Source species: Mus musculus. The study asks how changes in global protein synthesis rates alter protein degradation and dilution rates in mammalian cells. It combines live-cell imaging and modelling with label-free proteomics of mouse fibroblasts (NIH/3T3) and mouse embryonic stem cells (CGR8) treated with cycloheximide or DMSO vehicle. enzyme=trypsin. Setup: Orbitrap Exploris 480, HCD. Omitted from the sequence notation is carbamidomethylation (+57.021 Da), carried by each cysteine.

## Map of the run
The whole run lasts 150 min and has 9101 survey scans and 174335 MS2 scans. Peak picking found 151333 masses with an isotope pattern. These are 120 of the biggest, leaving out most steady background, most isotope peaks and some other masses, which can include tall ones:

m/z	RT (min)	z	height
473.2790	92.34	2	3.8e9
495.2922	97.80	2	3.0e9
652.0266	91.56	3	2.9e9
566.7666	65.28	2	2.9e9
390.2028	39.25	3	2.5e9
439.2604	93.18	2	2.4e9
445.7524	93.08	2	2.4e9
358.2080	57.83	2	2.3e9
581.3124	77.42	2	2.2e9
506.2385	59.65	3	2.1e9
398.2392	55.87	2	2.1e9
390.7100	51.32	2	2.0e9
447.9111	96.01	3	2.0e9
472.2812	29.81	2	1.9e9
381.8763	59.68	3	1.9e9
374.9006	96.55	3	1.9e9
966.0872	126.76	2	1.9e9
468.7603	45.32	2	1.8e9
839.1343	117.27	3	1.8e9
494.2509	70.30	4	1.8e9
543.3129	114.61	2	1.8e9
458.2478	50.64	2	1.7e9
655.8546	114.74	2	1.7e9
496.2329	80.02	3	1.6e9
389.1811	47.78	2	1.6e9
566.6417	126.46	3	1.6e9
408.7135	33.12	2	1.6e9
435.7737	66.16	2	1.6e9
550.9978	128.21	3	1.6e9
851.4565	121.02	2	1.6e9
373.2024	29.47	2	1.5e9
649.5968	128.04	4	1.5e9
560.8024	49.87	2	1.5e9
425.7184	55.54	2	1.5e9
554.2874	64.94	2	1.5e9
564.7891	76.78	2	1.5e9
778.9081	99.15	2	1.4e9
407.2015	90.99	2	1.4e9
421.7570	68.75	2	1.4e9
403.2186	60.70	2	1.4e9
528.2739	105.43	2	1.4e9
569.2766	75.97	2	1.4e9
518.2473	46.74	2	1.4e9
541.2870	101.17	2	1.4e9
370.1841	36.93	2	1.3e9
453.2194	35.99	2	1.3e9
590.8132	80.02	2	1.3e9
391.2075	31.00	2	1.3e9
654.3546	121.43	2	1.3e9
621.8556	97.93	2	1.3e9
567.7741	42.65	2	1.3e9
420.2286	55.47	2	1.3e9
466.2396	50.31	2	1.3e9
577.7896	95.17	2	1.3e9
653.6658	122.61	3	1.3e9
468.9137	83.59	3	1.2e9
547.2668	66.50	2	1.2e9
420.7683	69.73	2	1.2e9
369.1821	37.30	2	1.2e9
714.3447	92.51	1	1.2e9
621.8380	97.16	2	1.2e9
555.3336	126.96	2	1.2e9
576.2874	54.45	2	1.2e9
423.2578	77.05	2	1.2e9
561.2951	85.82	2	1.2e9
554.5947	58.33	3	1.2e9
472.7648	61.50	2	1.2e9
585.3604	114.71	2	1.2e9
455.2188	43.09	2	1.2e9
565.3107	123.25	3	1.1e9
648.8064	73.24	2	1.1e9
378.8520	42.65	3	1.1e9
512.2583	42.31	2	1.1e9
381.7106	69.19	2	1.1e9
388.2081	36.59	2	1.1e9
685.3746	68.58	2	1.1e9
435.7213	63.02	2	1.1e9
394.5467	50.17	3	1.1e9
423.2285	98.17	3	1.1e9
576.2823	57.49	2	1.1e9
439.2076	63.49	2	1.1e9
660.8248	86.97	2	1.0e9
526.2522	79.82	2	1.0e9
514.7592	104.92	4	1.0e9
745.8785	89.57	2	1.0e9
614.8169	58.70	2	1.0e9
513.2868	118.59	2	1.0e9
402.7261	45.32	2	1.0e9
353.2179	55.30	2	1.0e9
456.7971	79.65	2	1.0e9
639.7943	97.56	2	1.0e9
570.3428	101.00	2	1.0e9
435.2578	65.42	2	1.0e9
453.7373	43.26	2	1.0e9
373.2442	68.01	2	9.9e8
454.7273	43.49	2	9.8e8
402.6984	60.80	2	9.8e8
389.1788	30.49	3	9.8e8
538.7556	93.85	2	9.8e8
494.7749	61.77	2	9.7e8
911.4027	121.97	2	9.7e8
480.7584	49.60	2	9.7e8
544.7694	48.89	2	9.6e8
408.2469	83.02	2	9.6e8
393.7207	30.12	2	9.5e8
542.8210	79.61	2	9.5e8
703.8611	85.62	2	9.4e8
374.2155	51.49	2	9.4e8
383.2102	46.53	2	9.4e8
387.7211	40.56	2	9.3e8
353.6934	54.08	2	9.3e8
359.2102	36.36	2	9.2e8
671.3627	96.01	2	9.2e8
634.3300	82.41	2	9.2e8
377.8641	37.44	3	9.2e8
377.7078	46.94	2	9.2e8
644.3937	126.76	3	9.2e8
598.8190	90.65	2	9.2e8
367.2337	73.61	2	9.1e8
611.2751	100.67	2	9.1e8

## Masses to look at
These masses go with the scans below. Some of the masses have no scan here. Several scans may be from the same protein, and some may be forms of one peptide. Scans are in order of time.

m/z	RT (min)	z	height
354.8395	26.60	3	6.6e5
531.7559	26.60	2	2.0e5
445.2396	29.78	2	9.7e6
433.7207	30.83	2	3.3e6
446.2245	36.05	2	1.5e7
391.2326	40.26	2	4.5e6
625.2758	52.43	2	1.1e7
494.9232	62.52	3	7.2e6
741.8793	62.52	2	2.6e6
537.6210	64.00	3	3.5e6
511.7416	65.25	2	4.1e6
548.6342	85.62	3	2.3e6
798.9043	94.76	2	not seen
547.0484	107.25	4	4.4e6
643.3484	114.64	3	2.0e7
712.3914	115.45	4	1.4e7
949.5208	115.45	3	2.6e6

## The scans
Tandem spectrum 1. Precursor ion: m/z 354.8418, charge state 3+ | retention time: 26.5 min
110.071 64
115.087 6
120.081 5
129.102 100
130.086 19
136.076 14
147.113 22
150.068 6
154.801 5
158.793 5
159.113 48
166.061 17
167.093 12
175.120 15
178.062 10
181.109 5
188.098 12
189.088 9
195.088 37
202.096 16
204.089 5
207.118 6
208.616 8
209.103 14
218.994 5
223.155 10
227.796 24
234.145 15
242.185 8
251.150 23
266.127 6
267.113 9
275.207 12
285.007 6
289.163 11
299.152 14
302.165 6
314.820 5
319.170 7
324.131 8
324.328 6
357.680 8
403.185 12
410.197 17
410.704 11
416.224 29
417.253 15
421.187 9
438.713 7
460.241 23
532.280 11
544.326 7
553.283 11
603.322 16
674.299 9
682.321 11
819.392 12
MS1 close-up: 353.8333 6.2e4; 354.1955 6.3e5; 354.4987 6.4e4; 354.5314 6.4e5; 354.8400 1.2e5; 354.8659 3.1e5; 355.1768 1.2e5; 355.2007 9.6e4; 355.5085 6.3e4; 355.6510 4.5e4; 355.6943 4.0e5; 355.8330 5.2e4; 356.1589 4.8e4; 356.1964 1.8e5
Fragment ions: 110.07: imm H | 159.11: a2 | 175.12: y1 | 208.62: y4 2+ | 319.17: y3 | 324.13: int GHE | 410.20: y7 2+ | 416.22: y4 | 438.71: y8 2+ | 553.28: y5 | 682.32: y6 | 819.39: y7
Suggested sequence: SVGHEHPGSR
Est. probability: 0.99

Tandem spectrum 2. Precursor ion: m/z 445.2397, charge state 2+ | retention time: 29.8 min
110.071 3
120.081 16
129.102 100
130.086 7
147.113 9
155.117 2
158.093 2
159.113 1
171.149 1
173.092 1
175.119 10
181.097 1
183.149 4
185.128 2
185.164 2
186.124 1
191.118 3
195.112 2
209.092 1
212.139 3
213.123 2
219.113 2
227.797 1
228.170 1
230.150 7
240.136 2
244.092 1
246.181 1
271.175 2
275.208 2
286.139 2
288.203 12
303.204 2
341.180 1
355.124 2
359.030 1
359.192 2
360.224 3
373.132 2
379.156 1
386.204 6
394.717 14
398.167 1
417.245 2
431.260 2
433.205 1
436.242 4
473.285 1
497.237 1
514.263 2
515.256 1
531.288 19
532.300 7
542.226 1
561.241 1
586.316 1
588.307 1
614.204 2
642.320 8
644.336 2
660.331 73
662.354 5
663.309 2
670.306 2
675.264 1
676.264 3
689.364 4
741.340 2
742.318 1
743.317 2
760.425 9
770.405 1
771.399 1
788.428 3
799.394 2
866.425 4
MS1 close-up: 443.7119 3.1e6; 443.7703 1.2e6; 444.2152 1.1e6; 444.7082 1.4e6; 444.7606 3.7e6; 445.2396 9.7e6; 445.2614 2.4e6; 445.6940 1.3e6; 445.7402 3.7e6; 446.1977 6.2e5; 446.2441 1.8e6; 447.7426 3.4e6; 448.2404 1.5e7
Fragment ions: 158.09: y1-NH3 | 175.12: y1 | 212.14: b2-H2O | 213.12: b2-NH3 | 230.15: b2 | 244.09: int EN | 271.18: y2-NH3 | 288.20: y2 | 341.18: b3-H2O | 359.19: b3 | 386.20: y6-NH3 2+ | 394.72: y6 2+ | 417.25: y3 | 514.26: y4-NH3 | 531.29: y4 | 642.32: y5-H2O | 660.33: y5 | 771.40: y6-NH3 | 788.43: y6
Suggested sequence: TKENELR
Est. probability: 0.98

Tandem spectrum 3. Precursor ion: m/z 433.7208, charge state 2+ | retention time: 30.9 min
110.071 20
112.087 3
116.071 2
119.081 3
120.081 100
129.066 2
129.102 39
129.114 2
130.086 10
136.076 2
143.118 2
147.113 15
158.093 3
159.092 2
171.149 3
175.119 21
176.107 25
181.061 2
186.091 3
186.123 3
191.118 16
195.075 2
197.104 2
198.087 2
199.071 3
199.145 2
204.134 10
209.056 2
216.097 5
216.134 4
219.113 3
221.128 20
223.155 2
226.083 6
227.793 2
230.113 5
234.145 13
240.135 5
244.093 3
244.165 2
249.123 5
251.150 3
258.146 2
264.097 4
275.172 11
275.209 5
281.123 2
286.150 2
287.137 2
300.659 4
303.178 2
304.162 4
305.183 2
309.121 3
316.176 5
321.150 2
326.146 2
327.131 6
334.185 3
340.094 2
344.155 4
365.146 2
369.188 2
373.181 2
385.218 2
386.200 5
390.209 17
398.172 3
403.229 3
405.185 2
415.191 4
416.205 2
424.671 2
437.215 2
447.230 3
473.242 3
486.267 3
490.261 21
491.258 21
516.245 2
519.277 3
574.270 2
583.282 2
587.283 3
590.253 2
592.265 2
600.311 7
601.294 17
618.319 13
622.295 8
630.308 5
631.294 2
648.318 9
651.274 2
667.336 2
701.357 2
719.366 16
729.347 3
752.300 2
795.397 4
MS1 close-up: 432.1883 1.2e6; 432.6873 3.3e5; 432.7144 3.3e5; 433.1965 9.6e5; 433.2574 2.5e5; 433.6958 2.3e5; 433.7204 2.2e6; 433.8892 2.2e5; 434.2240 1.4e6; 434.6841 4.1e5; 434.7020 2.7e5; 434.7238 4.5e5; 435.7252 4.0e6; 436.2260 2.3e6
Fragment ions: 120.08: imm F | 129.07: int AG | 129.10: y1-H2O | 130.09: y1-NH3 | 147.11: y1 | 186.12: y2-H2O | 198.09: int QS-H2O | 204.13: y2 | 216.10: int QS | 221.13: a2 | 230.11: int TQ | 249.12: b2 | 258.15: y3-NH3 | 275.17: y3 | 287.14: int SQA | 300.66: y6-H2O 2+ | 326.15: int QSQ-H2O | 344.16: int QSQ | 385.22: y4-H2O | 386.20: y4-NH3 | 403.23: y4 | 415.19: int QSQA | 490.26: y5 | 600.31: y6-H2O | 601.29: y6-NH3 | 618.32: y6 | 701.36: y7-H2O | 719.37: y7
Suggested sequence: FTQSQAGK
Est. probability: 0.99

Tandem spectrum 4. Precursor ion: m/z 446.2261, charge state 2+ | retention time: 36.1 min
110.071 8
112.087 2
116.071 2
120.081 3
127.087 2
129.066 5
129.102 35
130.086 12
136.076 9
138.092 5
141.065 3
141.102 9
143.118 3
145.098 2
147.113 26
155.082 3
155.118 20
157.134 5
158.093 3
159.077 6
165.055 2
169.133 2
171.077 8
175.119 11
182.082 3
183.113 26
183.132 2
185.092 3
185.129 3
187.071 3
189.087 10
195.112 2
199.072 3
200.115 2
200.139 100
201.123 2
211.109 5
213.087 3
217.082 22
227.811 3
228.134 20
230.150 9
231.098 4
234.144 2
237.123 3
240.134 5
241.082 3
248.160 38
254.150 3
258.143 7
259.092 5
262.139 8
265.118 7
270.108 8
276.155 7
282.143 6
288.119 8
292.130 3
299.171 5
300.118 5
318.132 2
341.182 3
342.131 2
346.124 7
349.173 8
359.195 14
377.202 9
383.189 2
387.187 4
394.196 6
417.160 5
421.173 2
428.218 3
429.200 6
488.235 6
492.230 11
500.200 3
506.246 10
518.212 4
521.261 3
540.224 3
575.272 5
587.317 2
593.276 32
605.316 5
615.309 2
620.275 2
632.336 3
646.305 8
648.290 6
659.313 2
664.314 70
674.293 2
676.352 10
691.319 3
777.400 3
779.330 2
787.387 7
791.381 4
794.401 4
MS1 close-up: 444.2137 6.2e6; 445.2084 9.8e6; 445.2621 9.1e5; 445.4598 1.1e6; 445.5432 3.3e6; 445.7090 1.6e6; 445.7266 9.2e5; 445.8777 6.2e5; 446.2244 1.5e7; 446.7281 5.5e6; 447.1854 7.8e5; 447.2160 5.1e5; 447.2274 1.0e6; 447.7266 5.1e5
Fragment ions: 129.10: y1-H2O | 130.09: y1-NH3 | 141.07: int AS-H2O | 147.11: y1 | 157.13: int LA-CO | 159.08: int AS | 185.13: int LA | 189.09: int SE-CO | 199.07: int SE-H2O | 200.14: a2 | 211.11: b2-NH3 | 213.09: int ET-H2O | 217.08: int SE | 228.13: b2 | 230.15: y2-H2O | 231.10: int ET | 241.08: int EE-H2O | 248.16: y2 | 259.09: int EE | 270.11: int ASE-H2O | 282.14: b3-NH3 | 288.12: int ASE | 299.17: b3 | 346.12: int SEE | 359.20: y3-H2O | 377.20: y3 | 417.16: int ASEE | 488.24: y4-H2O | 506.25: y4 | 575.27: y5-H2O | 593.28: y5 | 646.31: y6-H2O | 664.31: y6 | 777.40: y7
Suggested sequence: NLASEETK
Est. probability: 0.99

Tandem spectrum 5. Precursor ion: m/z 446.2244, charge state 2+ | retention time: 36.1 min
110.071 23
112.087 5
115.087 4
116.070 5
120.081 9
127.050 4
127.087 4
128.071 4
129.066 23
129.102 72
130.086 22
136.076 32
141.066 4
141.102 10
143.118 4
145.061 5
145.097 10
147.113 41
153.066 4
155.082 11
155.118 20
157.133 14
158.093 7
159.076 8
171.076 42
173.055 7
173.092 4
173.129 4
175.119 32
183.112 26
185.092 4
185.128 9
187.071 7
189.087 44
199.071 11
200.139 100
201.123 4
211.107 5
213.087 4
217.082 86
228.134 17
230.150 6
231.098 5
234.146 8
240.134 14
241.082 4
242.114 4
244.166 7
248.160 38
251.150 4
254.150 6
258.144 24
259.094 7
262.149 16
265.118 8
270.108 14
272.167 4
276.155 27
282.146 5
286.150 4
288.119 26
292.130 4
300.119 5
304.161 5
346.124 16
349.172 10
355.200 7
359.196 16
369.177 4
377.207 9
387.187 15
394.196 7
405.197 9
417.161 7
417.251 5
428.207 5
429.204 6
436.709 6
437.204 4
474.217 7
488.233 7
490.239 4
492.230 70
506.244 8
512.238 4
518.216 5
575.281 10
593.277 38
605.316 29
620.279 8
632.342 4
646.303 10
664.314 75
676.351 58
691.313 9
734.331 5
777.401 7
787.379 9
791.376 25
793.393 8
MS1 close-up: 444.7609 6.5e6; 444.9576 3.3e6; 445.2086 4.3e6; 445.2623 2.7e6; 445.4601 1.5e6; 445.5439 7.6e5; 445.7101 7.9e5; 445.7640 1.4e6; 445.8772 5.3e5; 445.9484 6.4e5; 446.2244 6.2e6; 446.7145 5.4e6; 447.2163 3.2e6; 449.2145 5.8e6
Same precursor as scan 4 and at about the same time. Shared peaks include that scan's b2, y1, y2, y3, y4, y5, y6 and y7.
Fragment ions: 129.10: y1-H2O | 130.09: y1-NH3 | 147.11: y1 | 200.14: a2 | 211.11: b2-NH3 | 228.13: b2 | 230.15: y2-H2O | 248.16: y2 | 270.11: int ASE-H2O | 282.15: b3-NH3 | 288.12: int ASE | 346.12: int SEE | 359.20: y3-H2O | 369.18: b4-NH3 | 377.21: y3 | 417.16: int ASEE | 488.23: y4-H2O | 506.24: y4 | 593.28: y5 | 646.30: y6-H2O | 664.31: y6 | 777.40: y7
Suggested sequence: NLASEETK
Est. probability: 0.99

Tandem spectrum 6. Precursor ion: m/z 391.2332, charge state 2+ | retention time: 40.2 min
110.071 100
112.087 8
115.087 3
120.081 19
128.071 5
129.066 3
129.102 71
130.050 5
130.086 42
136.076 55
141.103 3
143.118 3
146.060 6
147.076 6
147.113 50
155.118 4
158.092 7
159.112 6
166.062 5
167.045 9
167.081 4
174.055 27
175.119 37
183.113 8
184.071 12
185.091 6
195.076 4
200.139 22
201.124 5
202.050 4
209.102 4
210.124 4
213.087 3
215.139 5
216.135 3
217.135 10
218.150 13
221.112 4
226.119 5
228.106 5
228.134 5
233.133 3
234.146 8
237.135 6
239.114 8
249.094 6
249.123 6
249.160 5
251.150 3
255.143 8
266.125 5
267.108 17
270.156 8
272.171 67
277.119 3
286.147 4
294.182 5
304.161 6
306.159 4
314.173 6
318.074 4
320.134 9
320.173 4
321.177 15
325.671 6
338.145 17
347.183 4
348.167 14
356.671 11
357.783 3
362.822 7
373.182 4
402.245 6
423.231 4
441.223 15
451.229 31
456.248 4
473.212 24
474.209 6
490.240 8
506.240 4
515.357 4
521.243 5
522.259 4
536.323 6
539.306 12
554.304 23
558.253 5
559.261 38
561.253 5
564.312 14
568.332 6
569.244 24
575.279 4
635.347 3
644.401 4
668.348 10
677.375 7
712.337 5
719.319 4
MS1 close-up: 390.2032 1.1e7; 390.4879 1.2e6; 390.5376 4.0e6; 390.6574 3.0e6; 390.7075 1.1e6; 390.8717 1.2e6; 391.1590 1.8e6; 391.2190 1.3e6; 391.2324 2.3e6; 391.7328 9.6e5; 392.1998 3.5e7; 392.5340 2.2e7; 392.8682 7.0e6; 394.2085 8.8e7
Fragment ions: 110.07: imm H | 129.10: y1-H2O | 130.09: y1-NH3 | 147.11: y1 | 200.14: y2-H2O | 201.12: y2-NH3 | 218.15: y2 | 226.12: b4 2+ | 239.11: a2 | 249.09: b2-H2O | 267.11: b2 | 314.17: int EAL | 320.13: b3-H2O | 338.15: b3 | 451.23: b4 | 515.36: y5 | 564.31: b5 | 635.35: b6 | 644.40: y6
Suggested sequence: HEALLAK
Est. probability: 0.99

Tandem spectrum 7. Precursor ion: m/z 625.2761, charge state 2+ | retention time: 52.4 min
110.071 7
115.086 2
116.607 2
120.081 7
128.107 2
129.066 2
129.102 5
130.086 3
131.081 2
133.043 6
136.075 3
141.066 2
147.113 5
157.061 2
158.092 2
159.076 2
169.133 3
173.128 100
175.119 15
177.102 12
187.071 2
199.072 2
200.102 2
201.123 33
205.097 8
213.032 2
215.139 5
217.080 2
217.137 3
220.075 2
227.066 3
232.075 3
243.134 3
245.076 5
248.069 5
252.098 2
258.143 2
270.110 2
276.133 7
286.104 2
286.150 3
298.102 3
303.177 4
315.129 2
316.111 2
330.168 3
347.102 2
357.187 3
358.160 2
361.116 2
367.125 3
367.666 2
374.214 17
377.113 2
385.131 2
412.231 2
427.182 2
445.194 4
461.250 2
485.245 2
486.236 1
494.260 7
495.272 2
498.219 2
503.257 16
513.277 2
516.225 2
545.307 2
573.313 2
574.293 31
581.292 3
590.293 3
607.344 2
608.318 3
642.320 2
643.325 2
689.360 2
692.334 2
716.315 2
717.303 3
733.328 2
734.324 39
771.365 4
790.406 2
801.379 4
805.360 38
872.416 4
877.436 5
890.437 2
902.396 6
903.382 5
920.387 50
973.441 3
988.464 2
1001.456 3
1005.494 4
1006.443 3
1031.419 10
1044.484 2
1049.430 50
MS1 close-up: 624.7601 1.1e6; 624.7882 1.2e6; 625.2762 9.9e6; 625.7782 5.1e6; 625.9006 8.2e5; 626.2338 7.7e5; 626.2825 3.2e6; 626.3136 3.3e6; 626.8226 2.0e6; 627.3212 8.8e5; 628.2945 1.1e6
Fragment ions: 133.04: imm C(cam) | 158.09: y1-NH3 | 159.08: int DA-CO | 173.13: a2 | 175.12: y1 | 187.07: int DA | 200.10: int AQ | 201.12: b2 | 215.14: int LE-CO | 217.08: int ED-CO | 227.07: int ED-H2O | 232.08: int AC | 243.13: int LE | 245.08: int ED | 286.15: y2-NH3 | 298.10: int EDA-H2O | 303.18: y2 | 316.11: int EDA | 330.17: b3 | 347.10: int DAC | 357.19: y3-NH3 | 358.16: int LED | 361.12: int CAE | 367.67: y6 2+ | 374.21: y3 | 427.18: b4-H2O | 445.19: b4 | 485.25: y4-H2O | 498.22: b5-H2O | 503.26: y4 | 516.23: b5 | 574.29: y5 | 716.32: y6-H2O | 717.30: y6-NH3 | 734.32: y6 | 805.36: y7 | 920.39: y8 | 1031.42: y9-H2O | 1049.43: y9
Suggested sequence: SLEDACAEAQR
Est. probability: 0.99
Apparently also in the isolation window: SCEAGYSPSYK, 2+, precursor 624.76. Ions: 147.11: y1 | 248.07: b2 | 377.11: b3 | 494.26: y4 | 581.29: y5 | 801.38: y7 | 872.42: y8 | 1001.46: y9

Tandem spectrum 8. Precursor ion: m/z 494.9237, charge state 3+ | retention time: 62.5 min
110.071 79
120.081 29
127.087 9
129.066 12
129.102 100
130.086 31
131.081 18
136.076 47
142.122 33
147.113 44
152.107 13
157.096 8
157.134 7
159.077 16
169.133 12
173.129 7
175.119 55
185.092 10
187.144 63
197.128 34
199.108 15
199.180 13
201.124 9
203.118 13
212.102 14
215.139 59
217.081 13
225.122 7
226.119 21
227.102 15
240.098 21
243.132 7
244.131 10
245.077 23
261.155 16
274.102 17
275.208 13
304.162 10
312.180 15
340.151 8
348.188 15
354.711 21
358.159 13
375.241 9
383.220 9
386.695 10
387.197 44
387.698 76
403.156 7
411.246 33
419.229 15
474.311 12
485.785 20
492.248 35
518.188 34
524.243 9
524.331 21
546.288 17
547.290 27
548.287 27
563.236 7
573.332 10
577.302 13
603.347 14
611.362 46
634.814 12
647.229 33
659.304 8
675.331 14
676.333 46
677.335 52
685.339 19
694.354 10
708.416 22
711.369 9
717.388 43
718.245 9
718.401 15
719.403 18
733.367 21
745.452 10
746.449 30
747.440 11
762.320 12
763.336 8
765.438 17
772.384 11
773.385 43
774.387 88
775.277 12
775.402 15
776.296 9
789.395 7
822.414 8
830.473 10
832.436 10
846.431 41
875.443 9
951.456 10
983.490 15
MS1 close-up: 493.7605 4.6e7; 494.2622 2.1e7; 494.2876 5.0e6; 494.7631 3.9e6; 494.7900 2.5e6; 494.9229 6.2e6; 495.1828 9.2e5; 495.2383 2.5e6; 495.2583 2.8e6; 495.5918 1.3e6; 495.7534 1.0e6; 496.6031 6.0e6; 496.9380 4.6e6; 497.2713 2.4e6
Fragment ions: 110.07: imm H | 129.10: y1-H2O | 130.09: y1-NH3 | 131.08: y2 2+ | 147.11: y1 | 187.14: a2 | 197.13: b2-H2O | 215.14: b2 | 244.13: y2-NH3 | 261.16: y2 | 274.10: int TDG | 348.19: y3 | 386.70: y7-NH3 2+ | 419.23: y4 | 492.25: y9 2+ | 577.30: y11 2+ | 634.81: y12 2+ | 659.30: y6-NH3 | 685.34: y13 2+ | 694.35: b7 | 772.38: y7-NH3 | 846.43: y8 | 983.49: y9
Suggested sequence: ITDGLHGLQEASNK
Est. probability: 0.99

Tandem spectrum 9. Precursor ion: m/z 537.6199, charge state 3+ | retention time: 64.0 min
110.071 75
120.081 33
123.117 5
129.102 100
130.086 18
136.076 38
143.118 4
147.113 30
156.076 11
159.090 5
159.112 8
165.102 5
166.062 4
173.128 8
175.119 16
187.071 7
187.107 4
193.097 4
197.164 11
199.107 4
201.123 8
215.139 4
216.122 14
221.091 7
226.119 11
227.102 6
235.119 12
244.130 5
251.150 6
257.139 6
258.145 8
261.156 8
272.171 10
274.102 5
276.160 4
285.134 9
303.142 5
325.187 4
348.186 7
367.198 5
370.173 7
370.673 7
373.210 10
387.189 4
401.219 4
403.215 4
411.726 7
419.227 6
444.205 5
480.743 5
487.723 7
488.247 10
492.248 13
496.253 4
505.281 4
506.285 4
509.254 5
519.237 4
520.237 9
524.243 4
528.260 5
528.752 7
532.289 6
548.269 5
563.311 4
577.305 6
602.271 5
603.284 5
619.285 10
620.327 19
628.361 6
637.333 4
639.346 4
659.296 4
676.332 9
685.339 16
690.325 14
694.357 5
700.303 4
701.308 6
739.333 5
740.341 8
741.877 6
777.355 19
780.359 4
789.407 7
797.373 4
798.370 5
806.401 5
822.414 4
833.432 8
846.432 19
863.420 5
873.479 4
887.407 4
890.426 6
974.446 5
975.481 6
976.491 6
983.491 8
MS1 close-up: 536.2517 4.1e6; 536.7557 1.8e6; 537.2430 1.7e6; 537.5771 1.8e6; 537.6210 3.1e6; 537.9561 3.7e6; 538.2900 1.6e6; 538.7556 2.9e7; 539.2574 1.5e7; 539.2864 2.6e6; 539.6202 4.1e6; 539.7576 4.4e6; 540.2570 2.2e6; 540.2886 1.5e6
Against scan 8, this peptide measures about 128.09 Da heavier. Shared peaks include that scan's y2, y3, y4, y8, y9, y9 2+, y11 2+ and y13 2+.
Fragment ions: 110.07: imm H | 129.10: y1-H2O | 130.09: y1-NH3 | 147.11: y1 | 244.13: y2-NH3 | 258.15: b5 2+ | 261.16: y2 | 274.10: int TDG | 348.19: y3 | 387.19: int ITDG | 401.22: y4-H2O | 403.22: b8-NH3 2+ | 411.73: b8 2+ | 419.23: y4 | 492.25: y9 2+ | 532.29: b10 2+ | 548.27: y5 | 577.31: y11 2+ | 628.36: b6 | 659.30: y6-NH3 | 676.33: y6 | 685.34: y13 2+ | 741.88: y14 2+ | 789.41: y7 | 846.43: y8 | 983.49: y9
Suggested sequence: KITDGLHGLQEASNK
Est. probability: 0.99

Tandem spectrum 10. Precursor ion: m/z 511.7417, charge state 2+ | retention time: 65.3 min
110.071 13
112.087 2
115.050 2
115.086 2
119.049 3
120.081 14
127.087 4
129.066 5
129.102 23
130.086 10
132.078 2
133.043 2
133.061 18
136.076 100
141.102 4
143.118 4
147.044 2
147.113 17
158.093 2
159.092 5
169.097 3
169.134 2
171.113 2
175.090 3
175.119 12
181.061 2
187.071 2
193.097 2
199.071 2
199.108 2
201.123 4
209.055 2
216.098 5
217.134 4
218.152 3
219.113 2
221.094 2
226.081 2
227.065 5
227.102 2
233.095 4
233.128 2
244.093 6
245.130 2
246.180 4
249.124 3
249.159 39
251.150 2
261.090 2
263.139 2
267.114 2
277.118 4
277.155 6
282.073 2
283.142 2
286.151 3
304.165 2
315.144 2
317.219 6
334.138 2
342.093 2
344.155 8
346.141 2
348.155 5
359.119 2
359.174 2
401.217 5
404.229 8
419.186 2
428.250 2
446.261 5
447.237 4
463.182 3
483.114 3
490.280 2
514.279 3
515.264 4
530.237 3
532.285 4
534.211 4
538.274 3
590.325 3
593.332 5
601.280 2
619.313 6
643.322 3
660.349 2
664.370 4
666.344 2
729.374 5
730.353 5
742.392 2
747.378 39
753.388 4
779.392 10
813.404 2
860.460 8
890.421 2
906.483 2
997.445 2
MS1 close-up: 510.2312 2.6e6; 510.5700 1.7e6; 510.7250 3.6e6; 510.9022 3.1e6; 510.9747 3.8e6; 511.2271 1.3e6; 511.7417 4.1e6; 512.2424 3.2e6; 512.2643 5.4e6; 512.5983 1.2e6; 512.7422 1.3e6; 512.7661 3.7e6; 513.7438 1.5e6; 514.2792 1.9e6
Fragment ions: 120.08: imm F | 129.10: y1-H2O | 130.09: y1-NH3 | 147.11: y1 | 216.10: a2 | 226.08: b2-H2O | 227.07: b2-NH3 | 244.09: b2 | 246.18: y2 | 317.22: y3 | 342.09: b3-NH3 | 359.12: b3 | 428.25: y4-H2O | 446.26: y4 | 593.33: y5 | 664.37: y6 | 779.39: y7 | 890.42: y8-NH3
Suggested sequence: DQDAFEAVK
Est. probability: 0.99
Apparently also in the isolation window: YLSQQWAK, 2+, precursor 512.26. Ions: 218.15: y2 | 277.16: b2 | 404.23: y3 | 532.29: y4 | 660.35: y5 | 747.38: y6 | 860.46: y7

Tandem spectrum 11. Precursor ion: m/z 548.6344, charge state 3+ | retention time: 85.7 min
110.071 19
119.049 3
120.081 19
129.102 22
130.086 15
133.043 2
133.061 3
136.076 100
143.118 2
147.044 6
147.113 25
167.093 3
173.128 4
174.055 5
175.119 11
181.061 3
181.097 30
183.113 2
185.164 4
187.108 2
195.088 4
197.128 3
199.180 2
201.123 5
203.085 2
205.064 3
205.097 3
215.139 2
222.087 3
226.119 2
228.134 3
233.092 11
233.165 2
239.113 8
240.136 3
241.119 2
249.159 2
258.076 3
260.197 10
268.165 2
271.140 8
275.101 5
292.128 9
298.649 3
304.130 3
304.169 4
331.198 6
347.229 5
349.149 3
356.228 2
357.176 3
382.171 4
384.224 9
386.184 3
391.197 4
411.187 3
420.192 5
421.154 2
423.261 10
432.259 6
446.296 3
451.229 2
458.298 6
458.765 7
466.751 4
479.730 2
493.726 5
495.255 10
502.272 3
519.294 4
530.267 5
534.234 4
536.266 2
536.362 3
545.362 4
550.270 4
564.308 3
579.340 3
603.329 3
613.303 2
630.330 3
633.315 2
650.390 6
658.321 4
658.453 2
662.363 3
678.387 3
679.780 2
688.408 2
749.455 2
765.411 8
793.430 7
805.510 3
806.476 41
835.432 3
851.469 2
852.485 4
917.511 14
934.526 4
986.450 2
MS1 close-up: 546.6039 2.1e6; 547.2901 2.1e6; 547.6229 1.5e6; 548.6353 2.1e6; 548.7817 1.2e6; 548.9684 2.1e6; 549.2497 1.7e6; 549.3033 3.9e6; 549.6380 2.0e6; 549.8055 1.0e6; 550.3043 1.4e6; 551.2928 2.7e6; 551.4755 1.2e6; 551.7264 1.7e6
Fragment ions: 110.07: imm H | 120.08: imm F | 129.10: y1-H2O | 130.09: y1-NH3 | 147.11: y1 | 215.14: y4-NH3 2+ | 239.11: b2 | 260.20: y2 | 347.23: y3 | 386.18: b3 | 411.19: b7-H2O 2+ | 420.19: b7 2+ | 446.30: y4 | 493.73: b8 2+ | 545.36: y5 | 550.27: b9 2+ | 579.34: y10 2+ | 658.45: y6 | 805.51: y7 | 986.45: b8
Suggested sequence: THFTHSQFIVVSLK
Est. probability: 0.99

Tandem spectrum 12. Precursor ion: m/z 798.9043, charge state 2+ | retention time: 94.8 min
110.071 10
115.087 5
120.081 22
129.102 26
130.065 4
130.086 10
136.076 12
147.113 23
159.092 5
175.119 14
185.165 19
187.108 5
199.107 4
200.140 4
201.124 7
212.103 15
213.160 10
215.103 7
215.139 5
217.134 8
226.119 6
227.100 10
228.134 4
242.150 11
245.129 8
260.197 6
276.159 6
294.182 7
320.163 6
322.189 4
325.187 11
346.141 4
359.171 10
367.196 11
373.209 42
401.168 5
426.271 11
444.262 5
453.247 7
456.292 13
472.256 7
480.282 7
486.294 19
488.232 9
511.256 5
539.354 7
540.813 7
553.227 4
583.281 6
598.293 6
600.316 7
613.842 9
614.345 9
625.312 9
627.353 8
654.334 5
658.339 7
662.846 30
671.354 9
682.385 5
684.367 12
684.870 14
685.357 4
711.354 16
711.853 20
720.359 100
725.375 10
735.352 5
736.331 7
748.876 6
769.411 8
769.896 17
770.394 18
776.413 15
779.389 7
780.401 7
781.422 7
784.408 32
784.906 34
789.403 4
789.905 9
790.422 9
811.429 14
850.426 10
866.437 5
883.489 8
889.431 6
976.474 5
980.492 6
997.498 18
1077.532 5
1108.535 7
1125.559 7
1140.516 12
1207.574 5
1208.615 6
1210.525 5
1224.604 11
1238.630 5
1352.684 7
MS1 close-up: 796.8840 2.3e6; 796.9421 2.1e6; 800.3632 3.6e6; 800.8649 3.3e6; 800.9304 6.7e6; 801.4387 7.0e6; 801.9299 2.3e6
Fragment ions: 120.08: imm F | 129.10: y1-H2O | 130.09: y1-NH3 | 136.08: imm Y | 147.11: y1 | 217.13: a2 | 245.13: b2 | 276.16: y2 | 325.19: int PNL | 359.17: b3 | 373.21: y3 | 444.26: a4 | 453.25: int PNLQ | 472.26: b4 | 488.23: y4 | 583.28: b5-NH3 | 600.32: b5 | 671.35: int PNLQFA | 725.38: y12 2+ | 779.39: y6 | 789.91: parent-H2O 2+ | 850.43: y7 | 997.50: y8 | 1108.54: y9-NH3 | 1125.56: y9 | 1207.57: b10-NH3 | 1224.60: b10 | 1238.63: y10 | 1352.68: y11
Suggested sequence: FPNLQFAYKDPEK
Est. probability: 0.99

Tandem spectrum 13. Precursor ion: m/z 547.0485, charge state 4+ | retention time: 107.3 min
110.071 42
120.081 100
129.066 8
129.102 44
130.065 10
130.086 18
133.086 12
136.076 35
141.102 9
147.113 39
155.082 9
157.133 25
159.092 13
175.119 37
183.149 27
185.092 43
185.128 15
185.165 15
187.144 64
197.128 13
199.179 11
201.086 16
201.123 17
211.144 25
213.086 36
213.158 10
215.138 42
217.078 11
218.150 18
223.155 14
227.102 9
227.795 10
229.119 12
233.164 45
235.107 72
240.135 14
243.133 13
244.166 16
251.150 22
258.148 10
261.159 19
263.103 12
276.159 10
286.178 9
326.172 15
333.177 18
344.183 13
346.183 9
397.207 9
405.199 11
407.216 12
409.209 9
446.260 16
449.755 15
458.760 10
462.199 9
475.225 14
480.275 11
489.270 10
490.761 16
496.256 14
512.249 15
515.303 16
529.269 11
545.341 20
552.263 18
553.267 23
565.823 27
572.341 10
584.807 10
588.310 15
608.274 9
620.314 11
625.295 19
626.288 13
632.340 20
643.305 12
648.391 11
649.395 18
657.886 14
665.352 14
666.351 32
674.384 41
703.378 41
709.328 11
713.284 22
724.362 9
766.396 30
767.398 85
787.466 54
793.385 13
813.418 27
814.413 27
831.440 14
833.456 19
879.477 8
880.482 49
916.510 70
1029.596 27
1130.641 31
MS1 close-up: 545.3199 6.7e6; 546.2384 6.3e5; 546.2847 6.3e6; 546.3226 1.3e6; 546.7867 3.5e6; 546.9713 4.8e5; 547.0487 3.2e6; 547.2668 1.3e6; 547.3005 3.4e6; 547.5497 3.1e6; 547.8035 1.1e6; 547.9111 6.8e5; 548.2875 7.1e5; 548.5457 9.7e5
Fragment ions: 175.12: y1 | 185.09: b3-NH3 2+ | 240.14: b2-H2O | 258.15: b2 | 286.18: int AIT | 326.17: int TLE-H2O | 344.18: int TLE | 449.76: y7-H2O 2+ | 458.76: y7 2+ | 496.26: b4-H2O | 515.30: y8 2+ | 545.34: y4 | 565.82: y9 2+ | 625.30: b5-H2O | 643.31: b5 | 657.89: y11 2+ | 674.38: y5 | 724.36: b6-H2O | 787.47: y6 | 916.51: y7 | 1029.60: y8 | 1130.64: y9
Suggested sequence: EKQQEVEAITLELEELKR
Est. probability: 0.99
Apparently also in the isolation window: DFQAWLDAK, 2+, precursor 547.27. Ions: 147.11: y1 | 218.15: y2 | 263.10: b2 | 333.18: y3 | 446.26: y4 | 462.20: b4 | 632.34: y5 | 703.38: y6 | 831.44: y7

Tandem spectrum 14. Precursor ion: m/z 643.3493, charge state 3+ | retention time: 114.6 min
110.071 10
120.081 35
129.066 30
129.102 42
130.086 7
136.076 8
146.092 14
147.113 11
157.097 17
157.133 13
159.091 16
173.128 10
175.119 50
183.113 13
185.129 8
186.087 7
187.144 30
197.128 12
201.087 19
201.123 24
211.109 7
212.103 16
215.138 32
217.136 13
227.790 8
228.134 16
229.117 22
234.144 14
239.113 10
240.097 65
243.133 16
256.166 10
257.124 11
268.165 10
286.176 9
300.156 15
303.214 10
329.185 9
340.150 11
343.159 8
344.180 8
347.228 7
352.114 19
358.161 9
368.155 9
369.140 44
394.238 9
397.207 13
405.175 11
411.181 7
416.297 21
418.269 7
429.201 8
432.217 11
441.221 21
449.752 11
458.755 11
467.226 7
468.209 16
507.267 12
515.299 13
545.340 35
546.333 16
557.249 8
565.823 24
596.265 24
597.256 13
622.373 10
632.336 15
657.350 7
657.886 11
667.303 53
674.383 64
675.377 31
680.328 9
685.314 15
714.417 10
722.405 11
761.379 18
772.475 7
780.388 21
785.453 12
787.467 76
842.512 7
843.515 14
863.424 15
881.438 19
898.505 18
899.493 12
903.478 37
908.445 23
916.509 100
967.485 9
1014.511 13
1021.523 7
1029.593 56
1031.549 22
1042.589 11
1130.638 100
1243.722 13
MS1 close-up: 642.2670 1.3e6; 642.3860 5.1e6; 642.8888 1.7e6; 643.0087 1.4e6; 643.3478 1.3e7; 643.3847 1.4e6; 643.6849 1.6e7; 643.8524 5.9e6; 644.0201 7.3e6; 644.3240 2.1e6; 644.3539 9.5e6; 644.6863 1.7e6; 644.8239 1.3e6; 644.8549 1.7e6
Compared with scan 13, the neutral mass is about 257.14 Da lighter. Shared peaks include scan 13's y6, y7, y7 2+, y8, y8 2+, y9, y9 2+ and y11 2+.
Fragment ions: 157.13: int AI-CO | 175.12: y1 | 185.13: int AI | 187.14: int IT-CO | 197.13: int IT-H2O | 201.09: int EA | 201.12: int EV-CO | 211.11: int EV-H2O | 215.14: int IT | 229.12: int EV | 239.11: b2-H2O | 240.10: b2-NH3 | 243.13: int LE | 257.12: b2 | 268.17: int AIT-H2O | 286.18: int AIT | 300.16: int VEA | 303.21: y2 | 329.19: y5-NH3 2+ | 340.15: int EVE-H2O | 344.18: int TLE | 358.16: int EVE | 368.16: b3-H2O | 369.14: b3-NH3 | 394.24: y6 2+ | 416.30: y3 | 449.75: y7-H2O 2+ | 458.76: y7 2+ | 467.23: b4-H2O | 468.21: b4-NH3 | 515.30: y8 2+ | 545.34: y4 | 565.82: y9 2+ | 596.27: b5-H2O | 597.26: b5-NH3 | 657.35: y5-NH3 | 657.89: y11 2+ | 667.30: b6-H2O | 674.38: y5 | 685.31: b6 | 722.41: y12 2+ | 780.39: b7-H2O | 787.47: y6 | 881.44: b8-H2O | 898.51: y7-H2O | 916.51: y7 | 1029.59: y8 | 1130.64: y9 | 1243.72: y10
Suggested sequence: QQEVEAITLELEELKR
Est. probability: 0.99

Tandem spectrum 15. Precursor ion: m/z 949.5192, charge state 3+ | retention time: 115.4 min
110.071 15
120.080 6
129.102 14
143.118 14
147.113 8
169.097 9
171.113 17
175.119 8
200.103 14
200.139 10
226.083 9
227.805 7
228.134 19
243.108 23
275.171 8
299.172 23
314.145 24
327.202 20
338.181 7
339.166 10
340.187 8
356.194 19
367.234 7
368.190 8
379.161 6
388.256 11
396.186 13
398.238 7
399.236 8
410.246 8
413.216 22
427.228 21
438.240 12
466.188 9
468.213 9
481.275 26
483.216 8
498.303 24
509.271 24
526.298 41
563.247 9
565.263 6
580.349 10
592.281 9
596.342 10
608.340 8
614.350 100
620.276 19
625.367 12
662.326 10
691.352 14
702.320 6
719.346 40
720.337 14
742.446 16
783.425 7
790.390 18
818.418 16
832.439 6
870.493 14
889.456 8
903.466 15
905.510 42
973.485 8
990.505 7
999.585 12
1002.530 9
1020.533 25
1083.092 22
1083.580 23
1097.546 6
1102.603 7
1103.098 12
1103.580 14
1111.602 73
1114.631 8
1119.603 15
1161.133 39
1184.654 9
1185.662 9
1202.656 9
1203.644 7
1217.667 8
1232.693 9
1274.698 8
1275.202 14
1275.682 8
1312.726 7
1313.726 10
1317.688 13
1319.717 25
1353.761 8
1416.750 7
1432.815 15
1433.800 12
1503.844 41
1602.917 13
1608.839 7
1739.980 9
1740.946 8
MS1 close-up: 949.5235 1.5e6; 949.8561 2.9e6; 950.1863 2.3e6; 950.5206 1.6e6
Fragment ions: 110.07: imm H | 129.10: y1-H2O | 143.12: a2 | 147.11: y1 | 171.11: b2 | 200.10: int AQ | 200.14: int NL-CO | 228.13: int NL | 243.11: int QN | 275.17: y2 | 299.17: b3 | 314.15: int AQN | 327.20: int NLV | 340.19: int PEL | 356.19: int QNL | 367.23: int LVGP | 388.26: y3 | 396.19: b4-NH3 | 413.22: b4 | 427.23: int AQNL | 498.30: a5 | 509.27: b5-NH3 | 526.30: b5 | 596.34: y5-H2O | 608.34: b6-NH3 | 614.35: y5 | 625.37: b6 | 662.33: int PDNVHV | 742.45: y6 | 870.49: y15 2+ | 905.51: y7 | 990.51: b10-H2O | 1002.53: y8-H2O | 1020.53: y8 | 1083.09: y19 2+ | 1102.60: y20-H2O 2+ | 1103.10: y20-NH3 2+ | 1111.60: y20 2+ | 1119.60: y9 | 1161.13: y21 2+ | 1217.67: y22 2+ | 1232.69: y10 | 1274.70: y23 2+ | 1275.20: y23 2+ 13C | 1319.72: y11 | 1432.82: y12 | 1503.84: y13 | 1602.92: y14 | 1739.98: y15
Suggested sequence: VAQNLVGPDNVHVALSLVDYKPELQK
Est. probability: 0.99

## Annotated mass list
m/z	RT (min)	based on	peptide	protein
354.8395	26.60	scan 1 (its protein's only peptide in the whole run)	SVGHEHPGSR	Mlf1 (rests on one peptide)
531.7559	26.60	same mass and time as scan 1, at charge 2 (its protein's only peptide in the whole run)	SVGHEHPGSR	Mlf1 (rests on one peptide)
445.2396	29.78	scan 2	TKENELR	Smc2
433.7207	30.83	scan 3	FTQSQAGK	Smc2
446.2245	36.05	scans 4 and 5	NLASEETK	Smc2
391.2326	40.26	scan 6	HEALLAK	Smc2
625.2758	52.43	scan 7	SLEDACAEAQR	Smc2
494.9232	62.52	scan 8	ITDGLHGLQEASNK	Smc2
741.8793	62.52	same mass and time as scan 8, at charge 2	ITDGLHGLQEASNK	Smc2
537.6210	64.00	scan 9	KITDGLHGLQEASNK	Smc2
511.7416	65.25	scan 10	DQDAFEAVK	Smc2
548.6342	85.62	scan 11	THFTHSQFIVVSLK	Smc2
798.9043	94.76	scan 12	FPNLQFAYKDPEK	Smc2
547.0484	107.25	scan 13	EKQQEVEAITLELEELKR	Smc2
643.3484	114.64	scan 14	QQEVEAITLELEELKR	Smc2
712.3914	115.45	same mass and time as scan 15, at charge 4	VAQNLVGPDNVHVALSLVDYKPELQK	Smc2
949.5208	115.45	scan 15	VAQNLVGPDNVHVALSLVDYKPELQK	Smc2

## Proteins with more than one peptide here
- Scans 2, 3, 4, 5, 6, 7, 8, 9, 10, 11, 12, 13, 14 and 15: 13 peptides of Structural maintenance of chromosomes protein 2 (Smc2, Q8CG48). These scans cover residues 298-308, 323-330, 354-368, 447-455, 496-515, 593-618, 690-696, 814-831, 1133-1146 and 1171-1178 of its 1191 residues.